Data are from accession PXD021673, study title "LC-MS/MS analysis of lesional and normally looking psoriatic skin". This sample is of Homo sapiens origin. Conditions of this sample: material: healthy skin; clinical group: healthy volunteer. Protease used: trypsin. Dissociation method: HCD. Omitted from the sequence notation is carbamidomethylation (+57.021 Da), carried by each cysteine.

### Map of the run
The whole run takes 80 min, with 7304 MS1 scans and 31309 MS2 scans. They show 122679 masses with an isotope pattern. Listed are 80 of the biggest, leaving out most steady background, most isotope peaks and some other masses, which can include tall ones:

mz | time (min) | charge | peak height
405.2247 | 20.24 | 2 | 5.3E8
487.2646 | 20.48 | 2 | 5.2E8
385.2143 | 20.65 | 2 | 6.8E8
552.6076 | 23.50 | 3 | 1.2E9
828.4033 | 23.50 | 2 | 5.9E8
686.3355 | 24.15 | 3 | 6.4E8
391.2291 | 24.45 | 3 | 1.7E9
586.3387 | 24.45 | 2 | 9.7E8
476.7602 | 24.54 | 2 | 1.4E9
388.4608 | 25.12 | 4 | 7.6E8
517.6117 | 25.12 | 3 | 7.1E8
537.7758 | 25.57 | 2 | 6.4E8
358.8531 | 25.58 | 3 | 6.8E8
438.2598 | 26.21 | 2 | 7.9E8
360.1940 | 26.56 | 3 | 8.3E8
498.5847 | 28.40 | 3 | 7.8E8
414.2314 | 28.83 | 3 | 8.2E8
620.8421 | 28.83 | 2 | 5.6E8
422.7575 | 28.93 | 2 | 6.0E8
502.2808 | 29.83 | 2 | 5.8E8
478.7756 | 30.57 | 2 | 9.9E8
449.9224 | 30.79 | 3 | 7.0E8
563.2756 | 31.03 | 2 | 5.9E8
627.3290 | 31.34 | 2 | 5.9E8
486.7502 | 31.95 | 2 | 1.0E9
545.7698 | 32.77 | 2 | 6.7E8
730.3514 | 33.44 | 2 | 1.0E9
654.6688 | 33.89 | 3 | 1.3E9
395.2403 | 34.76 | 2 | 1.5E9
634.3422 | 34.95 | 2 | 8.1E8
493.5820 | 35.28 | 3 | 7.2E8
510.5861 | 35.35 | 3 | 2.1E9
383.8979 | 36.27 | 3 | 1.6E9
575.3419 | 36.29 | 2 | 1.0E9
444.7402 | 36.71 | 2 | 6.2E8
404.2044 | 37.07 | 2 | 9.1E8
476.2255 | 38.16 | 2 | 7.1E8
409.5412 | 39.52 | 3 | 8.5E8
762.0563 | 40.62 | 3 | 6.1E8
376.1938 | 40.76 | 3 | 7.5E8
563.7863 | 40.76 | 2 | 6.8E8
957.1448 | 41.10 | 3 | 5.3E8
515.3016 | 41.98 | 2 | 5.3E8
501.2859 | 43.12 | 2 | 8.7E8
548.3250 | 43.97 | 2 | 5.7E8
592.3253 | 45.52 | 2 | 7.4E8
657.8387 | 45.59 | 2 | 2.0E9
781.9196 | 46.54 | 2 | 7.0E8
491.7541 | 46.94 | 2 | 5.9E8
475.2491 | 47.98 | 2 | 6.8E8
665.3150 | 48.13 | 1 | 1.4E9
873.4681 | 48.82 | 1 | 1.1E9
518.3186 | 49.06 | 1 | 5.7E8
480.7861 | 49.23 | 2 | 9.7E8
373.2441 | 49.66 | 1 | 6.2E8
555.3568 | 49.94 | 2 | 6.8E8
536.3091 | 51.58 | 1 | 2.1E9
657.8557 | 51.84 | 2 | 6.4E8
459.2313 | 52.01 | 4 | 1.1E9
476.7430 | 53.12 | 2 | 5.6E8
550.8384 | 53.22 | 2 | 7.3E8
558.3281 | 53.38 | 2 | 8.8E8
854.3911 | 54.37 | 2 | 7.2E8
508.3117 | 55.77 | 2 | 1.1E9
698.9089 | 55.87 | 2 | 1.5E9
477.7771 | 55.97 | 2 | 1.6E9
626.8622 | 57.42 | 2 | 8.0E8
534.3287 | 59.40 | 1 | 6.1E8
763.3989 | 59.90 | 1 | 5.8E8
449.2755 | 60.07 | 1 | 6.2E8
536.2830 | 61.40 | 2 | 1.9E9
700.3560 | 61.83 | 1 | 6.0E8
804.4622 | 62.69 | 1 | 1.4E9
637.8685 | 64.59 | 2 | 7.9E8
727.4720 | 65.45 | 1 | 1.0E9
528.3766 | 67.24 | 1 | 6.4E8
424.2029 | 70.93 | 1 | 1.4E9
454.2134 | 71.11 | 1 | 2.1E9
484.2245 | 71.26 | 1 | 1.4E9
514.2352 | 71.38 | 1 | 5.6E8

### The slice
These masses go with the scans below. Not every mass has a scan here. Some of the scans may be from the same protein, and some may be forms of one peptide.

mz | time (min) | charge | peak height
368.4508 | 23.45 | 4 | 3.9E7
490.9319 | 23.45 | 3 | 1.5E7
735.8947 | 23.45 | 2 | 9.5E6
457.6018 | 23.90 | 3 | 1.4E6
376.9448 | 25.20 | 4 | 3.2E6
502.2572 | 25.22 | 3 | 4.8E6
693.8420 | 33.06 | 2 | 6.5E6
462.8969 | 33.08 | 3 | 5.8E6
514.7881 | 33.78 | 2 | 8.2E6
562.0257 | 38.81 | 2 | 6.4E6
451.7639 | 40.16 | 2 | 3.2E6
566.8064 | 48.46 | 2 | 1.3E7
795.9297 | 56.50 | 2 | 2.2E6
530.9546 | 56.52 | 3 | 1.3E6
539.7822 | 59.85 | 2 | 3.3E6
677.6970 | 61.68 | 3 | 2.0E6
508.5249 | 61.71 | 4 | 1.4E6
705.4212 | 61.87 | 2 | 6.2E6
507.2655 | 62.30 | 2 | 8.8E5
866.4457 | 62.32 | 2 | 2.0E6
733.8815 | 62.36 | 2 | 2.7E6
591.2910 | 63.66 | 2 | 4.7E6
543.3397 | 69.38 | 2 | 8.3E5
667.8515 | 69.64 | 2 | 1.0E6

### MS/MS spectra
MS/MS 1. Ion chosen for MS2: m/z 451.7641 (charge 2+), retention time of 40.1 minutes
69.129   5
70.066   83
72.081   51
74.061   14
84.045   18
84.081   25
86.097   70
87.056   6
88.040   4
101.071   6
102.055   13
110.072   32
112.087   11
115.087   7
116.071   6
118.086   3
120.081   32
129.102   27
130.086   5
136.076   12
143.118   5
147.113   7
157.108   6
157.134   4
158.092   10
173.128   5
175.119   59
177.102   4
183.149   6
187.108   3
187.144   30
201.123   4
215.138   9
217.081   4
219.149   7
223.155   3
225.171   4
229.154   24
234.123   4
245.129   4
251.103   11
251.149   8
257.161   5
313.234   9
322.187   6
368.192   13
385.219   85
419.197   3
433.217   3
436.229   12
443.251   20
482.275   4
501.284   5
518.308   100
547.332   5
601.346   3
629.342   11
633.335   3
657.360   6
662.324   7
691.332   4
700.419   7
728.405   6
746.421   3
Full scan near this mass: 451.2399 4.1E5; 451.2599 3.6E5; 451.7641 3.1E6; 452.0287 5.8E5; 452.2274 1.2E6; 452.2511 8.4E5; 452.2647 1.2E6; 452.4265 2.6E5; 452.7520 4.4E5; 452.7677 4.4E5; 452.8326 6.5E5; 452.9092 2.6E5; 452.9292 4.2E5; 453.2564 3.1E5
Interpretation: RIDPFVR (confidence 0.99)
Source protein: Dolichyl-diphosphooligosaccharide--protein glycosyltransferase 48 kDa subunit (DDOST, P39656)
Fragment matches:
175.119 → y1
518.308 → y4
633.335 → y5
746.421 → y6
385.219 → b3
482.275 → b4
629.342 → b5
728.405 → b6
157.108 → y1-H2O
158.092 → y1-NH3
257.161 → y2-NH3
501.284 → y4-NH3
251.149 → y4-NH3++
368.192 → b3-NH3
601.346 → a5
700.419 → a6
443.251 → parent-NH3++
245.129 → int. PF
70.066 → immonium P
72.081 → immonium V
86.097 → immonium L/I
88.040 → immonium D
112.087 → immonium R-NH3
120.081 → immonium F

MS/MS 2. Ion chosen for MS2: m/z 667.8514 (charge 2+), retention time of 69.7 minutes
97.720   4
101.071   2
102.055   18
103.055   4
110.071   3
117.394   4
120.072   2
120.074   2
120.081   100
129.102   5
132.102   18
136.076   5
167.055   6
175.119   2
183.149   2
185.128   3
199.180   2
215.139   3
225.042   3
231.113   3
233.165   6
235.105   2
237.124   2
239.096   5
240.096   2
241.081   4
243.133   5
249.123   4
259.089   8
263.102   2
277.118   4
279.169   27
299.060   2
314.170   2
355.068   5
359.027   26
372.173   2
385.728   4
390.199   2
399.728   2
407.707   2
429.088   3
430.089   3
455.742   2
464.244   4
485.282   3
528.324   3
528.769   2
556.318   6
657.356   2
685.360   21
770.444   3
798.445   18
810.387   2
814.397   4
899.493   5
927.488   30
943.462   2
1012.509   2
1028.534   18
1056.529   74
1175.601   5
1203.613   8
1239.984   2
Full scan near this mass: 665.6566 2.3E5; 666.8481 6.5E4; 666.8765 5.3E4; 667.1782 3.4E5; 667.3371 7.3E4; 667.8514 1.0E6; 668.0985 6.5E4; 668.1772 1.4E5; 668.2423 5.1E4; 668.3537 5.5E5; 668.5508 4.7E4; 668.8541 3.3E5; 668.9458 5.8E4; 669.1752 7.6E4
Interpretation: TNRLAELEEFI (confidence 0.99)
Source protein: Clathrin heavy chain 1 (CLTC, Q00610)
Fragment matches:
132.102 → y1
279.169 → y2
485.282 → b4
556.318 → b5
685.360 → b6
798.445 → b7
399.728 → b7++
927.488 → b8
464.244 → b8++
1056.529 → b9
528.769 → b9++
390.199 → y3-H2O
528.324 → a5
899.493 → a8
1028.534 → a9
185.128 → int. LA
215.139 → int. EL-CO
243.133 → int. EL
249.123 → int. EF-CO
277.118 → int. EF
314.170 → int. LAE
372.173 → int. ELE
102.055 → immonium E
120.081 → immonium F

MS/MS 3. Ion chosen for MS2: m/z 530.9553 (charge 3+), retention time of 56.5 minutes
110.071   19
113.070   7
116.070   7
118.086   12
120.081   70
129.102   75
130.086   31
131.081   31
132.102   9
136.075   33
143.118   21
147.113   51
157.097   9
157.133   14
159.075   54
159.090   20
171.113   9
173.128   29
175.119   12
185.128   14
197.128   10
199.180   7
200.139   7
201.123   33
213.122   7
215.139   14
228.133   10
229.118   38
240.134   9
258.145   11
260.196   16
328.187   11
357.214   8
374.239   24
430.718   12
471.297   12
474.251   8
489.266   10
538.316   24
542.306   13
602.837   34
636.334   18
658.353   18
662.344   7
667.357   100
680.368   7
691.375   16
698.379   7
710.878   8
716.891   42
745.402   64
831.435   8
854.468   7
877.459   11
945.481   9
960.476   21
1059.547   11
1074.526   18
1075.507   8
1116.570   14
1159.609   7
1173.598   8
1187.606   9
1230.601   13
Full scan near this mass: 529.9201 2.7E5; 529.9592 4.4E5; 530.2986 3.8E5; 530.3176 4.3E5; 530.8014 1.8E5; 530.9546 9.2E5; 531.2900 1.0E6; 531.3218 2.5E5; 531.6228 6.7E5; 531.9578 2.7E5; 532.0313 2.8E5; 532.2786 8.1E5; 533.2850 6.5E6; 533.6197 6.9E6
Interpretation: TGVEEGRLIFDNLK (confidence 0.99)
Source protein: Sodium/potassium-transporting ATPase subunit alpha-1 (ATP1A1, P05023) (or a close relative)
Fragment matches:
147.113 → y1
260.196 → y2
374.239 → y3
489.266 → y4
636.334 → y5
538.316 → y9++
602.837 → y10++
667.357 → y11++
716.891 → y12++
745.402 → y13++
159.075 → b2
258.145 → b3
129.102 → y1-H2O
130.086 → y1-NH3
357.214 → y3-NH3
658.353 → y11-H2O++
240.134 → b3-H2O
131.081 → a2
157.097 → int. GV
200.139 → int. NL-CO
201.123 → int. VE-CO
228.133 → int. NL
229.118 → int. VE
120.081 → immonium F

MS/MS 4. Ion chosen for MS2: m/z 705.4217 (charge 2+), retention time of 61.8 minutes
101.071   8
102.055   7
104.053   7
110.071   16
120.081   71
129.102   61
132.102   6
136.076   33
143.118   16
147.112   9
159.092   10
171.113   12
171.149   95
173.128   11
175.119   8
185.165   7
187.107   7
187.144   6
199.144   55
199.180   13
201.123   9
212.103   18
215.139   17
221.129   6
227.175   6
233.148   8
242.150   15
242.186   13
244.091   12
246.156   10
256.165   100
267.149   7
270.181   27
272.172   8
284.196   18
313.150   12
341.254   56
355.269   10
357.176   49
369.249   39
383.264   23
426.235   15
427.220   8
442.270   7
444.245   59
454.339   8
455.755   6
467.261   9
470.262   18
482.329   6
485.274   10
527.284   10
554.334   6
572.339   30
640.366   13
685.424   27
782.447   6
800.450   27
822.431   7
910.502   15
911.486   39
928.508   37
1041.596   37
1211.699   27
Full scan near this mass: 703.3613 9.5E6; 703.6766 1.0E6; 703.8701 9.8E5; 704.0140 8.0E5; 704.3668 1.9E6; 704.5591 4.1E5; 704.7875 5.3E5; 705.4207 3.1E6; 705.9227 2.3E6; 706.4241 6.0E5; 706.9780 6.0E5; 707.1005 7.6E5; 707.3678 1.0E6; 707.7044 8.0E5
Interpretation: VVGLIQDLKPNTI (confidence 0.99)
Source protein: Thyroxine-binding globulin (SERPINA7, P05543)
Fragment matches:
132.102 → y1
233.148 → y2
444.245 → y4
572.339 → y5
685.424 → y6
800.450 → y7
928.508 → y8
1041.596 → y9
1211.699 → y11
199.144 → b2
256.165 → b3
369.249 → b4
482.329 → b5
215.139 → y2-H2O
426.235 → y4-H2O
427.220 → y4-NH3
554.334 → y5-H2O
782.447 → y7-H2O
910.502 → y8-H2O
911.486 → y8-NH3
455.755 → y8-H2O++
171.149 → a2
341.254 → a4
454.339 → a5
143.118 → int. GL-CO
171.113 → int. GL
199.180 → int. LI-CO
212.103 → int. PN
227.175 → int. LI
242.150 → int. IQ
242.186 → int. LK
244.091 → int. QD
270.181 → int. VGL
284.196 → int. GLI
313.150 → int. PNT
357.176 → int. IQD
383.264 → int. VGLI
470.262 → int. LIQD
485.274 → int. QDLK
101.071 → immonium Q

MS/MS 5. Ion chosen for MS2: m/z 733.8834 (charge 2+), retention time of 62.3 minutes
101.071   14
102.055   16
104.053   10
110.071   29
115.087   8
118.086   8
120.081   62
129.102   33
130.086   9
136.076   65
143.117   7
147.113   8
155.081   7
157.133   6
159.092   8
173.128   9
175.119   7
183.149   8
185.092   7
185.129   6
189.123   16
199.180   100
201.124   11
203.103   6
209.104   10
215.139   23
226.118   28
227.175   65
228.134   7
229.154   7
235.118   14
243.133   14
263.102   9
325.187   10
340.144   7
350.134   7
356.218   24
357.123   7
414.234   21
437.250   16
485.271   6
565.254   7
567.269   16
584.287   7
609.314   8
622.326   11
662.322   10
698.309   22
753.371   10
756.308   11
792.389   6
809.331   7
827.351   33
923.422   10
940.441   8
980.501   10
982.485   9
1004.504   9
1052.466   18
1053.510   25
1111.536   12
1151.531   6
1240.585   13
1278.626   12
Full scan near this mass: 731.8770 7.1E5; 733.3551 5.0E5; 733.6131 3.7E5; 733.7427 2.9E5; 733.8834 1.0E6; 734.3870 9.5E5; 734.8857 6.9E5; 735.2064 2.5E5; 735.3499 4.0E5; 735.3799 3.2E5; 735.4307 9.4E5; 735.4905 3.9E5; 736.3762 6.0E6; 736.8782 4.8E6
Interpretation: LLEMNLMHAPQVA (confidence 0.90)
Source protein: Clathrin heavy chain 1 (CLTC, Q00610)
Fragment matches:
189.123 → y2
414.234 → y4
485.271 → y5
622.326 → y6
753.371 → y7
980.501 → y9
1111.536 → y10
1240.585 → y11
227.175 → b2
356.218 → b3
982.485 → b8
1053.510 → b9
1278.626 → b11
199.180 → a2
325.187 → int. PQV
340.144 → int. MHA
101.071 → immonium Q
102.055 → immonium E
104.053 → immonium M
110.071 → immonium H

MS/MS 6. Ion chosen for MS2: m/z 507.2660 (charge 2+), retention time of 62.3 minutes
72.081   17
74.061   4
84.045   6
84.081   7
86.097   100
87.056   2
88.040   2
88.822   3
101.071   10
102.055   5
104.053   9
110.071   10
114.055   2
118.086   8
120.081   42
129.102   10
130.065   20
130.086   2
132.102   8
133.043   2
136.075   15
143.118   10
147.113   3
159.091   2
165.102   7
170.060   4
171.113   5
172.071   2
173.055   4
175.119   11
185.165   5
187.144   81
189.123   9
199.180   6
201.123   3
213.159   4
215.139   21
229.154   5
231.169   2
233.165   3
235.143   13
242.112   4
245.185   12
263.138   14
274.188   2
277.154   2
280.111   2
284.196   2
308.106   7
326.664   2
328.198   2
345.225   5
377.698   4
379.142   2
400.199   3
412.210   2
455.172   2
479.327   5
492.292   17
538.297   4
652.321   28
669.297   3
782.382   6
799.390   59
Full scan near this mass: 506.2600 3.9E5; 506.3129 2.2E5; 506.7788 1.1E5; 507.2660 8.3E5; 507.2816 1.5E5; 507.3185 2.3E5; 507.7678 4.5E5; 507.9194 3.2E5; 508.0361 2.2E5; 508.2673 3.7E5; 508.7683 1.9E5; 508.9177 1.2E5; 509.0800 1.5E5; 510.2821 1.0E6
Interpretation: TLFCFAVR (confidence 0.99)
Source protein: Clathrin heavy chain 1 (CLTC, Q00610) (or a close relative)
Fragment matches:
175.119 → y1
274.188 → y2
345.225 → y3
492.292 → y4
652.321 → y5
326.664 → y5++
799.390 → y6
400.199 → y6++
215.139 → b2
328.198 → y3-NH3
74.061 → a1
187.144 → a2
143.118 → int. AV-CO
171.113 → int. AV
280.111 → int. FC-CO
308.106 → int. FC
379.142 → int. CFA
455.172 → int. FCF
72.081 → immonium V
86.097 → immonium L/I
120.081 → immonium F
133.043 → immonium C(cam)

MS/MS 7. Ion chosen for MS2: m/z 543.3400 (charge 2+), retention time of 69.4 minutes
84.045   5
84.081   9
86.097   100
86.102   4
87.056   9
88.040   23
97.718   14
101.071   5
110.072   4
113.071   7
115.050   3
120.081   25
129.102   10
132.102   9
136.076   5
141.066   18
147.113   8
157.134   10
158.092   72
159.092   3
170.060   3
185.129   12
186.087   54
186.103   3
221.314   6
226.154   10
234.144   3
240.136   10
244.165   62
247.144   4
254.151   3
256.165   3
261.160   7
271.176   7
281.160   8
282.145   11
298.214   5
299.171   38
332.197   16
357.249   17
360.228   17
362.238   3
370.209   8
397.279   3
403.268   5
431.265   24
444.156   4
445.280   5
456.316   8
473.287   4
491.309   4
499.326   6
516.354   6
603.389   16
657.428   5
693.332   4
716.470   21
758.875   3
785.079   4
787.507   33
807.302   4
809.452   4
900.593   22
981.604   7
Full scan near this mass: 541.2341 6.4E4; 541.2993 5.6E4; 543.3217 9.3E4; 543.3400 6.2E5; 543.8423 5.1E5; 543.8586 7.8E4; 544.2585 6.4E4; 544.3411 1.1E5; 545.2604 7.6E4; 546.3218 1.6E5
Interpretation: NALALFVLPK (confidence 0.99)
Source protein: Thyroxine-binding globulin (SERPINA7, P05543)
Fragment matches:
147.113 → y1
244.165 → y2
357.249 → y3
456.316 → y4
603.389 → y5
716.470 → y6
787.507 → y7
900.593 → y8
186.087 → b2
299.171 → b3
370.209 → b4
129.102 → y1-H2O
226.154 → y2-H2O
281.160 → b3-H2O
282.145 → b3-NH3
87.056 → a1
158.092 → a2
271.176 → a3
157.134 → int. AL-CO
185.129 → int. AL
247.144 → int. FV
256.165 → int. ALA
261.160 → int. LF
298.214 → int. LAL
332.197 → int. ALF
360.228 → int. LFV
431.265 → int. ALFV
445.280 → int. LALF
84.081 → immonium K-NH3
86.097 → immonium L/I
120.081 → immonium F

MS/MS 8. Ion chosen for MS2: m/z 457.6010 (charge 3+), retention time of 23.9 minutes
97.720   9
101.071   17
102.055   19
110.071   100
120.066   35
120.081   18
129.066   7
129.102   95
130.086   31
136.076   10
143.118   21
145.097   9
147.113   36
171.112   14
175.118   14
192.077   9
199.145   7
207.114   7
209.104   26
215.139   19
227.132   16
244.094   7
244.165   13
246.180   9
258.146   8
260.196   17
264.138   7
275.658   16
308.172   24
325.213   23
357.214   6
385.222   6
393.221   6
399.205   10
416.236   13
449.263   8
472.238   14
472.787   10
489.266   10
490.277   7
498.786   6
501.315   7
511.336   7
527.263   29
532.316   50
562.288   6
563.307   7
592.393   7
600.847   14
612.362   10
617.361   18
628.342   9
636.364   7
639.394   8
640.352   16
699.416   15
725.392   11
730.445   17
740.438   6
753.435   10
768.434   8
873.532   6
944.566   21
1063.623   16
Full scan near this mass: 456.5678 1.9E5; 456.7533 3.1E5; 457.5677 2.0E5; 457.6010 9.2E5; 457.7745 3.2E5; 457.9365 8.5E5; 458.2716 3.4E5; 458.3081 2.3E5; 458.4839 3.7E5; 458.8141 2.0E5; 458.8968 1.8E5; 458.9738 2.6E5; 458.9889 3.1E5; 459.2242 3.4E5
Interpretation: RNQQILKDQVK via the M+1 peak (confidence 0.99)
Source protein: Early endosome antigen 1 (EEA1, Q15075)
Fragment matches:
147.113 → y1
246.180 → y2
489.266 → y4
617.361 → y5
730.445 → y6
399.205 → b3
527.263 → b4
264.138 → b4++
640.352 → b5
753.435 → b6
498.786 → b8++
129.102 → y1-H2O
130.086 → y1-NH3
357.214 → y3-NH3
472.238 → y4-NH3
101.071 → immonium Q

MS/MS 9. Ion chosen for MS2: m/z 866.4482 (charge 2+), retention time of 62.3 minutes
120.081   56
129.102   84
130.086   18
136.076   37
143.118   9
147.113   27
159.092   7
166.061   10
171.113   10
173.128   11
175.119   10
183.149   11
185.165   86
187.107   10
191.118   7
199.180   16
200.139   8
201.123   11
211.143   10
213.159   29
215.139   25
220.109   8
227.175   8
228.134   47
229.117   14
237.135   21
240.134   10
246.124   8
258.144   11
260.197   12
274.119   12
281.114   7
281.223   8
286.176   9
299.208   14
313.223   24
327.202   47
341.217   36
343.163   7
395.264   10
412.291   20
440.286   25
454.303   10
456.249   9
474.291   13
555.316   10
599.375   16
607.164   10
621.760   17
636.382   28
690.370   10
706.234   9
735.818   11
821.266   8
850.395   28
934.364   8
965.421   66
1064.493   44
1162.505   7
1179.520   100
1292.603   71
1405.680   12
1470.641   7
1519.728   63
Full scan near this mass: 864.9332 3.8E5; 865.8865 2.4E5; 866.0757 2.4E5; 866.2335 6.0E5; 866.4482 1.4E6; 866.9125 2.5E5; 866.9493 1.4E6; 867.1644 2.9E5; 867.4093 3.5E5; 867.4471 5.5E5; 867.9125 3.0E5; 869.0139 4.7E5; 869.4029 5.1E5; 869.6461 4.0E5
Interpretation: VIGGLLDVDCSEDVIK (confidence 0.99)
Source protein: Clathrin heavy chain 1 (CLTC, Q00610)
Fragment matches:
147.113 → y1
260.197 → y2
474.291 → y4
690.370 → y6
850.395 → y7
965.421 → y8
1064.493 → y9
1179.520 → y10
1292.603 → y11
1405.680 → y12
1519.728 → y14
213.159 → b2
327.202 → b4
440.286 → b5
129.102 → y1-H2O
130.086 → y1-NH3
185.165 → a2
299.208 → a4
412.291 → a5
143.118 → int. IG-CO
171.113 → int. IG
199.180 → int. LL-CO
201.123 → int. LD-CO
227.175 → int. LL
228.134 → int. IGG
229.117 → int. LD
341.217 → int. IGGL

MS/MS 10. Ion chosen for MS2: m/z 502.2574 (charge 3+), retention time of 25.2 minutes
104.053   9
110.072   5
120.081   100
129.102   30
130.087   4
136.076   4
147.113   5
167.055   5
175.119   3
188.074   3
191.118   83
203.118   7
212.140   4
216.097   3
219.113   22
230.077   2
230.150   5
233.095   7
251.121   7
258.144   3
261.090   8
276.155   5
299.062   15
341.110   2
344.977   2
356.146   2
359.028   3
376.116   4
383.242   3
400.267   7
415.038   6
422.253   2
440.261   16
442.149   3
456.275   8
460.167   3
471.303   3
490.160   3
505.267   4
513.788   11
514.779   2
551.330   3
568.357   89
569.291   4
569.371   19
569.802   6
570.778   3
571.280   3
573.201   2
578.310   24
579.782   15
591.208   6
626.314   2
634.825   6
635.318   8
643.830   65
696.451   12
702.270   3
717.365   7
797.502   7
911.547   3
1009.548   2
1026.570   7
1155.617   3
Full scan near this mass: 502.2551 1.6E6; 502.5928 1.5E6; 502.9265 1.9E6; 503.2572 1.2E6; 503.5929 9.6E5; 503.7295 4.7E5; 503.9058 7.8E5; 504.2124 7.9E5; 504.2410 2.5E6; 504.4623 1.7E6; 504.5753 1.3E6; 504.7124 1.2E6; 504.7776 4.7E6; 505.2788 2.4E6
Interpretation: AFMEDNTKPAPRK (confidence 0.99)
Source protein: Olfactomedin-like protein 1 (OLFML1, Q6UWY5)
Fragment matches:
147.113 → y1
400.267 → y3
471.303 → y4
568.357 → y5
696.451 → y6
797.502 → y7
911.547 → y8
456.275 → y8++
1026.570 → y9
513.788 → y9++
1155.617 → y10
578.310 → y10++
643.830 → y11++
717.365 → y12++
219.113 → b2
129.102 → y1-H2O
130.087 → y1-NH3
383.242 → y3-NH3
551.330 → y5-NH3
1009.548 → y9-NH3
569.802 → y10-NH3++
634.825 → y11-H2O++
635.318 → y11-NH3++
191.118 → a2
212.140 → int. TK-H2O
216.097 → int. NT
230.077 → int. DN
230.150 → int. TK
233.095 → int. ME-CO
261.090 → int. ME
376.116 → int. MED
422.253 → int. PAPR
460.167 → int. EDNT
490.160 → int. MEDN
104.053 → immonium M
120.081 → immonium F

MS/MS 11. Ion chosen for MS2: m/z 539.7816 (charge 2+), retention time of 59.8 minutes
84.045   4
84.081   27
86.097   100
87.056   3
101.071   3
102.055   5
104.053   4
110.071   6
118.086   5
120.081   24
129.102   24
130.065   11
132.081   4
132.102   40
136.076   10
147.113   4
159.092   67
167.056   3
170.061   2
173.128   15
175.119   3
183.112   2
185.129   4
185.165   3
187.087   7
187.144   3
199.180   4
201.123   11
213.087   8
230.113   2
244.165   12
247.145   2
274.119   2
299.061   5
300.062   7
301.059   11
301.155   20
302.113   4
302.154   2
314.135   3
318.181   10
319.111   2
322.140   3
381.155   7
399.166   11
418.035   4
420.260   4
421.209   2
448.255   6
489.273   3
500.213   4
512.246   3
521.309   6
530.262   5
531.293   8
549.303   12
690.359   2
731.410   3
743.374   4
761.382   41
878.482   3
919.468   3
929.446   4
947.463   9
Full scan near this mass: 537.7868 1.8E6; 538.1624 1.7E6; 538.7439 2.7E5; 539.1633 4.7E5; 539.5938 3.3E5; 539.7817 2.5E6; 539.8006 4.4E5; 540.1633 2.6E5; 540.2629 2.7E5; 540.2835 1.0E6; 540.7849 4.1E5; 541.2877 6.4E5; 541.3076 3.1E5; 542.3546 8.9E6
Interpretation: KVGYTPDWI (confidence 0.98)
Source protein: Clathrin heavy chain 1 (CLTC, Q00610) (or a close relative)
Fragment matches:
132.102 → y1
318.181 → y2
530.262 → y4
448.255 → b4
549.303 → b5
761.382 → b7
947.463 → b8
512.246 → y4-H2O
531.293 → b5-H2O
743.374 → b7-H2O
929.446 → b8-H2O
420.260 → a4
521.309 → a5
919.468 → a8
213.087 → int. PD
274.119 → int. DW-CO
302.113 → int. DW
314.135 → int. TPD
322.140 → int. GYT
399.166 → int. PDW
421.209 → int. VGYT
500.213 → int. TPDW
84.081 → immonium K-NH3
86.097 → immonium L/I
136.076 → immonium Y
159.092 → immonium W

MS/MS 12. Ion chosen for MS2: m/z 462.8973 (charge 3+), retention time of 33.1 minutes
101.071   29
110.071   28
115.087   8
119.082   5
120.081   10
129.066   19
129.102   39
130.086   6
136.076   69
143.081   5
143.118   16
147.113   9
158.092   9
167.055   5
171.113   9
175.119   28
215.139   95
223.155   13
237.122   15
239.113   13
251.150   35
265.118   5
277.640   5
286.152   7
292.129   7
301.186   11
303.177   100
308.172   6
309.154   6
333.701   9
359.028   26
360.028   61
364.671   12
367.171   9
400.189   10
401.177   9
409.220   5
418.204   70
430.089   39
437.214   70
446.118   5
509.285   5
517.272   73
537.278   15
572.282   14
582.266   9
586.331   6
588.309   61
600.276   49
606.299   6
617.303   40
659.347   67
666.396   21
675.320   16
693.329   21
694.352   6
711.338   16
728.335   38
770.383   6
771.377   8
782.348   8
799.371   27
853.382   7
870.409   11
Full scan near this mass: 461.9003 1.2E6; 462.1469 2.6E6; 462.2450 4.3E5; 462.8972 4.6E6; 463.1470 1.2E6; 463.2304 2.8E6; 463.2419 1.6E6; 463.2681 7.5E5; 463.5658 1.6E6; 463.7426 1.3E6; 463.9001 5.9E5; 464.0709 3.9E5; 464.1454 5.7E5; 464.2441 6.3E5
Interpretation: HLGEYQAAVDGAR (confidence 0.99)
Source protein: Clathrin heavy chain 1 (CLTC, Q00610)
Fragment matches:
175.119 → y1
303.177 → y3
418.204 → y4
517.272 → y5
588.309 → y6
659.347 → y7
251.150 → b2
308.172 → b3
437.214 → b4
600.276 → b5
728.335 → b6
364.671 → b6++
799.371 → b7
400.189 → b7++
870.409 → b8
158.092 → y1-NH3
286.152 → y3-NH3
401.177 → y4-NH3
770.383 → y8-NH3
582.266 → b5-H2O
782.348 → b7-NH3
853.382 → b8-NH3
223.155 → a2
409.220 → a4
572.282 → a5
771.377 → a7
115.087 → int. AA-CO
129.066 → int. GA
143.081 → int. AA
143.118 → int. LG-CO
171.113 → int. LG
292.129 → int. YQ
101.071 → immonium Q
110.071 → immonium H
136.076 → immonium Y

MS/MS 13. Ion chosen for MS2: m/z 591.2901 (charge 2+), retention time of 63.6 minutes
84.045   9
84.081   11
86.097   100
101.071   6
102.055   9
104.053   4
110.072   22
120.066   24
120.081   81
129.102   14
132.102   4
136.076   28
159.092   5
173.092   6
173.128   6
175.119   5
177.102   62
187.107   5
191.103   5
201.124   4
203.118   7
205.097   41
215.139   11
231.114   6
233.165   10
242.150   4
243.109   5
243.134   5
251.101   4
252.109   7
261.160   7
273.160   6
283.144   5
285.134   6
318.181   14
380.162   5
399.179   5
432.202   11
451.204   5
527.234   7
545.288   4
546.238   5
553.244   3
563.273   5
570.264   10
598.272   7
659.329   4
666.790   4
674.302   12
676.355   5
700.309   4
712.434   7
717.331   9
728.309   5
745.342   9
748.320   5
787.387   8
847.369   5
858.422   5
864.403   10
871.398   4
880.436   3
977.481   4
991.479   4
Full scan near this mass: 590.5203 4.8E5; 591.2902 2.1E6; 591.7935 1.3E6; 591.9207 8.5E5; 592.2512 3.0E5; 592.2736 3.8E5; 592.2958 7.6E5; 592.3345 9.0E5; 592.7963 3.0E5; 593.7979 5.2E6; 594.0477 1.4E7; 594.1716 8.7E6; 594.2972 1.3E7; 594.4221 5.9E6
Interpretation: GFLFFHNQAT (confidence 0.99)
Source protein: Olfactomedin-like protein 1 (OLFML1, Q6UWY5)
Fragment matches:
120.066 → y1
191.103 → y2
570.264 → y5
717.331 → y6
864.403 → y7
977.481 → y8
205.097 → b2
318.181 → b3
991.479 → b8
102.055 → y1-H2O
173.092 → y2-H2O
700.309 → y6-NH3
847.369 → y7-NH3
177.102 → a2
233.165 → int. FL-CO
243.109 → int. NQ
252.109 → int. HN
261.160 → int. FL
285.134 → int. FH
399.179 → int. FHN
432.202 → int. FFH
451.204 → int. HNQA
527.234 → int. FHNQ
545.288 → int. LFFH
84.045 → immonium Q-NH3
86.097 → immonium L/I
101.071 → immonium Q
110.072 → immonium H
120.081 → immonium F

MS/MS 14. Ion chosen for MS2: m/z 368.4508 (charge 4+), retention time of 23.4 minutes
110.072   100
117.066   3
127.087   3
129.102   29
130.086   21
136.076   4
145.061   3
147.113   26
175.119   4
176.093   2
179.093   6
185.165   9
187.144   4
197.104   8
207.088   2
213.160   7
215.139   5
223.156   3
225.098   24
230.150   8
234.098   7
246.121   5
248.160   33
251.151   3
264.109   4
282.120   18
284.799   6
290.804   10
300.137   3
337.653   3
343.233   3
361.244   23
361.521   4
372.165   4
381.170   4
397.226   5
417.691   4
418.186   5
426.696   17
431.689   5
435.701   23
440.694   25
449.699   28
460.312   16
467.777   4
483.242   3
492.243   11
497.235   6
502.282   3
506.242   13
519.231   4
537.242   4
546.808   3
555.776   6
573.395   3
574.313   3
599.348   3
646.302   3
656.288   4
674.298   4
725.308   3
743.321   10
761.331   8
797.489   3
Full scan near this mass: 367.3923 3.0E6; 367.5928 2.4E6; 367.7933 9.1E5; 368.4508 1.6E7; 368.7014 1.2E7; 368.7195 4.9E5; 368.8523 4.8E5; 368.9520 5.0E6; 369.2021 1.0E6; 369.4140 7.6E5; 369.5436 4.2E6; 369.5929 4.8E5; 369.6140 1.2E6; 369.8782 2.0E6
Interpretation: HSGPGTHSHLVLTK (confidence 0.99)
Source protein: Olfactomedin-like protein 1 (OLFML1, Q6UWY5)
Fragment matches:
147.113 → y1
248.160 → y2
361.244 → y3
460.312 → y4
573.395 → y5
797.489 → y7
467.777 → y8++
546.808 → y10++
397.226 → y11+++
225.098 → b2
282.120 → b3
537.242 → b6
674.298 → b7
337.653 → b7++
761.331 → b8
381.170 → b8++
449.699 → b9++
300.137 → b9+++
506.242 → b10++
555.776 → b11++
129.102 → y1-H2O
130.086 → y1-NH3
230.150 → y2-H2O
343.233 → y3-H2O
207.088 → b2-H2O
264.109 → b3-H2O
418.186 → b5-H2O
519.231 → b6-H2O
656.288 → b7-H2O
743.321 → b8-H2O
372.165 → b8-H2O++
440.694 → b9-H2O++
497.235 → b10-H2O++
197.104 → a2
646.302 → a7
117.066 → int. SG-CO
145.061 → int. SG
185.165 → int. LV-CO
187.144 → int. LT-CO
213.160 → int. LV
215.139 → int. LT
223.156 → int. HL-CO
251.151 → int. HL
110.072 → immonium H

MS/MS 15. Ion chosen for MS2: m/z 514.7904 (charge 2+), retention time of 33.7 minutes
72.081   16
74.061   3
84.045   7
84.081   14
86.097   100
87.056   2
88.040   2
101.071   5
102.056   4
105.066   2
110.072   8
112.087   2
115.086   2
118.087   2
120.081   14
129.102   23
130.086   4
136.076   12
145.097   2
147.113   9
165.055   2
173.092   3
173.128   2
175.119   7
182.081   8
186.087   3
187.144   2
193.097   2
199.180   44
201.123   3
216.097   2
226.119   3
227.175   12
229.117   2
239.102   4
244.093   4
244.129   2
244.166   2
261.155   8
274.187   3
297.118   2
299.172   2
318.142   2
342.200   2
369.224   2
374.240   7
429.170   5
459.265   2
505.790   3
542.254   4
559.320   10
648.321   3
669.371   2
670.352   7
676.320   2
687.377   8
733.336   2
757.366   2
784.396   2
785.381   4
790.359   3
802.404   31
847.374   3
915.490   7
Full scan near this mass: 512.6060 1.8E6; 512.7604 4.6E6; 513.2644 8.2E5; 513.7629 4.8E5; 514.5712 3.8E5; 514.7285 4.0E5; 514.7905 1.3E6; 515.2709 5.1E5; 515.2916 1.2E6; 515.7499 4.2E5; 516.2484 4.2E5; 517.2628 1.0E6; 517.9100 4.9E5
Interpretation: LLDQGQLNK (confidence 0.99)
Source protein: Clathrin heavy chain 1 (CLTC, Q00610) (or a close relative)
Fragment matches:
147.113 → y1
261.155 → y2
374.240 → y3
559.320 → y5
687.377 → y6
802.404 → y7
915.490 → y8
227.175 → b2
342.200 → b3
129.102 → y1-H2O
130.086 → y1-NH3
244.129 → y2-NH3
670.352 → y6-NH3
784.396 → y7-H2O
785.381 → y7-NH3
199.180 → a2
505.790 → parent-H2O++
186.087 → int. QG
201.123 → int. LD-CO
216.097 → int. DQ-CO
229.117 → int. LD
244.093 → int. DQ
299.172 → int. GQL
429.170 → int. DQGQ
84.045 → immonium Q-NH3
84.081 → immonium K-NH3
86.097 → immonium L/I
87.056 → immonium N
88.040 → immonium D
101.071 → immonium Q

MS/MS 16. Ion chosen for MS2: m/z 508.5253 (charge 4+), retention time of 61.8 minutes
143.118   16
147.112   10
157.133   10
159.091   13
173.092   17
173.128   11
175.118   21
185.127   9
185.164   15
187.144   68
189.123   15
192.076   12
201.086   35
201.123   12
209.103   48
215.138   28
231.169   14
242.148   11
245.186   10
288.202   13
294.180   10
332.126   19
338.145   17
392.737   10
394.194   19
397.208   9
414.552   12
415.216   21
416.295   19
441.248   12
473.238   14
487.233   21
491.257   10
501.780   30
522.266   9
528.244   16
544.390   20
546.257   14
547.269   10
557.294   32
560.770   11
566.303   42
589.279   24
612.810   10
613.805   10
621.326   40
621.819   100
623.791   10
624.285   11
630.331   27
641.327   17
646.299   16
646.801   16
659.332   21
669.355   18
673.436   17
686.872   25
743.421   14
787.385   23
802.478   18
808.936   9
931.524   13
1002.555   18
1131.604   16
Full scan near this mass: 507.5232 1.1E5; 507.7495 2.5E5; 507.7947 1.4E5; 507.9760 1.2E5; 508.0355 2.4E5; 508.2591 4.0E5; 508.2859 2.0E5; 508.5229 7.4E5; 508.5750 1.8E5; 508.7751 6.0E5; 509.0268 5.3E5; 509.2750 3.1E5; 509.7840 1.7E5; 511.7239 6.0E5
Interpretation: TLAEMLLQEAEEEKKIR (confidence 0.99)
Source protein: Olfactomedin-like protein 1 (OLFML1, Q6UWY5)
Fragment matches:
175.118 → y1
288.202 → y2
416.295 → y3
544.390 → y4
673.436 → y5
802.478 → y6
931.524 → y7
1002.555 → y8
501.780 → y8++
1131.604 → y9
566.303 → y9++
630.331 → y10++
686.872 → y11++
743.421 → y12++
808.936 → y13++
215.138 → b2
415.216 → b4
546.257 → b5
392.737 → y6-H2O++
557.294 → y9-H2O++
621.326 → y10-H2O++
621.819 → y10-NH3++
397.208 → b4-H2O
528.244 → b5-H2O
641.327 → b6-H2O
187.144 → a2
157.133 → int. LA-CO
173.092 → int. AE-CO
185.127 → int. LA
201.086 → int. AE
242.148 → int. LQ
332.126 → int. AEM

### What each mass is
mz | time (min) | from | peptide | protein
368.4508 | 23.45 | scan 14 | HSGPGTHSHLVLTK | OLFML1
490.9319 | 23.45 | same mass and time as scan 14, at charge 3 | HSGPGTHSHLVLTK | OLFML1
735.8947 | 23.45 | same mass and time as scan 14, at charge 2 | HSGPGTHSHLVLTK | OLFML1
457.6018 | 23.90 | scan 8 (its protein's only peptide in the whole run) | RNQQILKDQVK via the M+1 peak | EEA1 (rests on one peptide)
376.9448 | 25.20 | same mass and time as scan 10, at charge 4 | AFMEDNTKPAPRK | OLFML1
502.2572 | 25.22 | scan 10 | AFMEDNTKPAPRK | OLFML1
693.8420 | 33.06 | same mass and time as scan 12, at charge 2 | HLGEYQAAVDGAR | CLTC
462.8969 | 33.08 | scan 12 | HLGEYQAAVDGAR | CLTC
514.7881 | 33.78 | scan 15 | LLDQGQLNK | CLTC (or a close relative)
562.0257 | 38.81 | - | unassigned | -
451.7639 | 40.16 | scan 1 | RIDPFVR | DDOST
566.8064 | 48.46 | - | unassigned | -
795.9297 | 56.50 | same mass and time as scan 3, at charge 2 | TGVEEGRLIFDNLK | ATP1A1 (or a close relative)
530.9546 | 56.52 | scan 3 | TGVEEGRLIFDNLK | ATP1A1 (or a close relative)
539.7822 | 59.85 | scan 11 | KVGYTPDWI | CLTC (or a close relative)
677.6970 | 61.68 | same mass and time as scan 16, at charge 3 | TLAEMLLQEAEEEKKIR | OLFML1
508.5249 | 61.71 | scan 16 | TLAEMLLQEAEEEKKIR | OLFML1
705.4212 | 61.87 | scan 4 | VVGLIQDLKPNTI | SERPINA7
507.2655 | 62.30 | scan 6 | TLFCFAVR | CLTC (or a close relative)
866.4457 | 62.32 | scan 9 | VIGGLLDVDCSEDVIK | CLTC
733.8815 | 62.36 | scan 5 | LLEMNLMHAPQVA | CLTC
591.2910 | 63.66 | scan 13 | GFLFFHNQAT | OLFML1
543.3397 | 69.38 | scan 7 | NALALFVLPK | SERPINA7
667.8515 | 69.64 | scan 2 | TNRLAELEEFI | CLTC

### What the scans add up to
- Scans 2, 5, 6, 9, 11, 12 and 15: 7 peptides of Clathrin heavy chain 1 (CLTC, Q00610). These scans cover residues 214-221, 421-429, 507-515, 584-596, 815-830, 1180-1190 and 1233-1245 of its 1675 residues. 3 of the peptides could also come from a close relative.
- Scans 4 and 7: 2 peptides of Thyroxine-binding globulin (SERPINA7, P05543). These scans cover residues 185-197 and 264-273 of its 415 residues.
- Scans 10, 13, 14 and 16: 4 peptides of Olfactomedin-like protein 1 (OLFML1, Q6UWY5). These scans cover residues 118-134, 194-206, 223-232 and 283-296 of its 402 residues.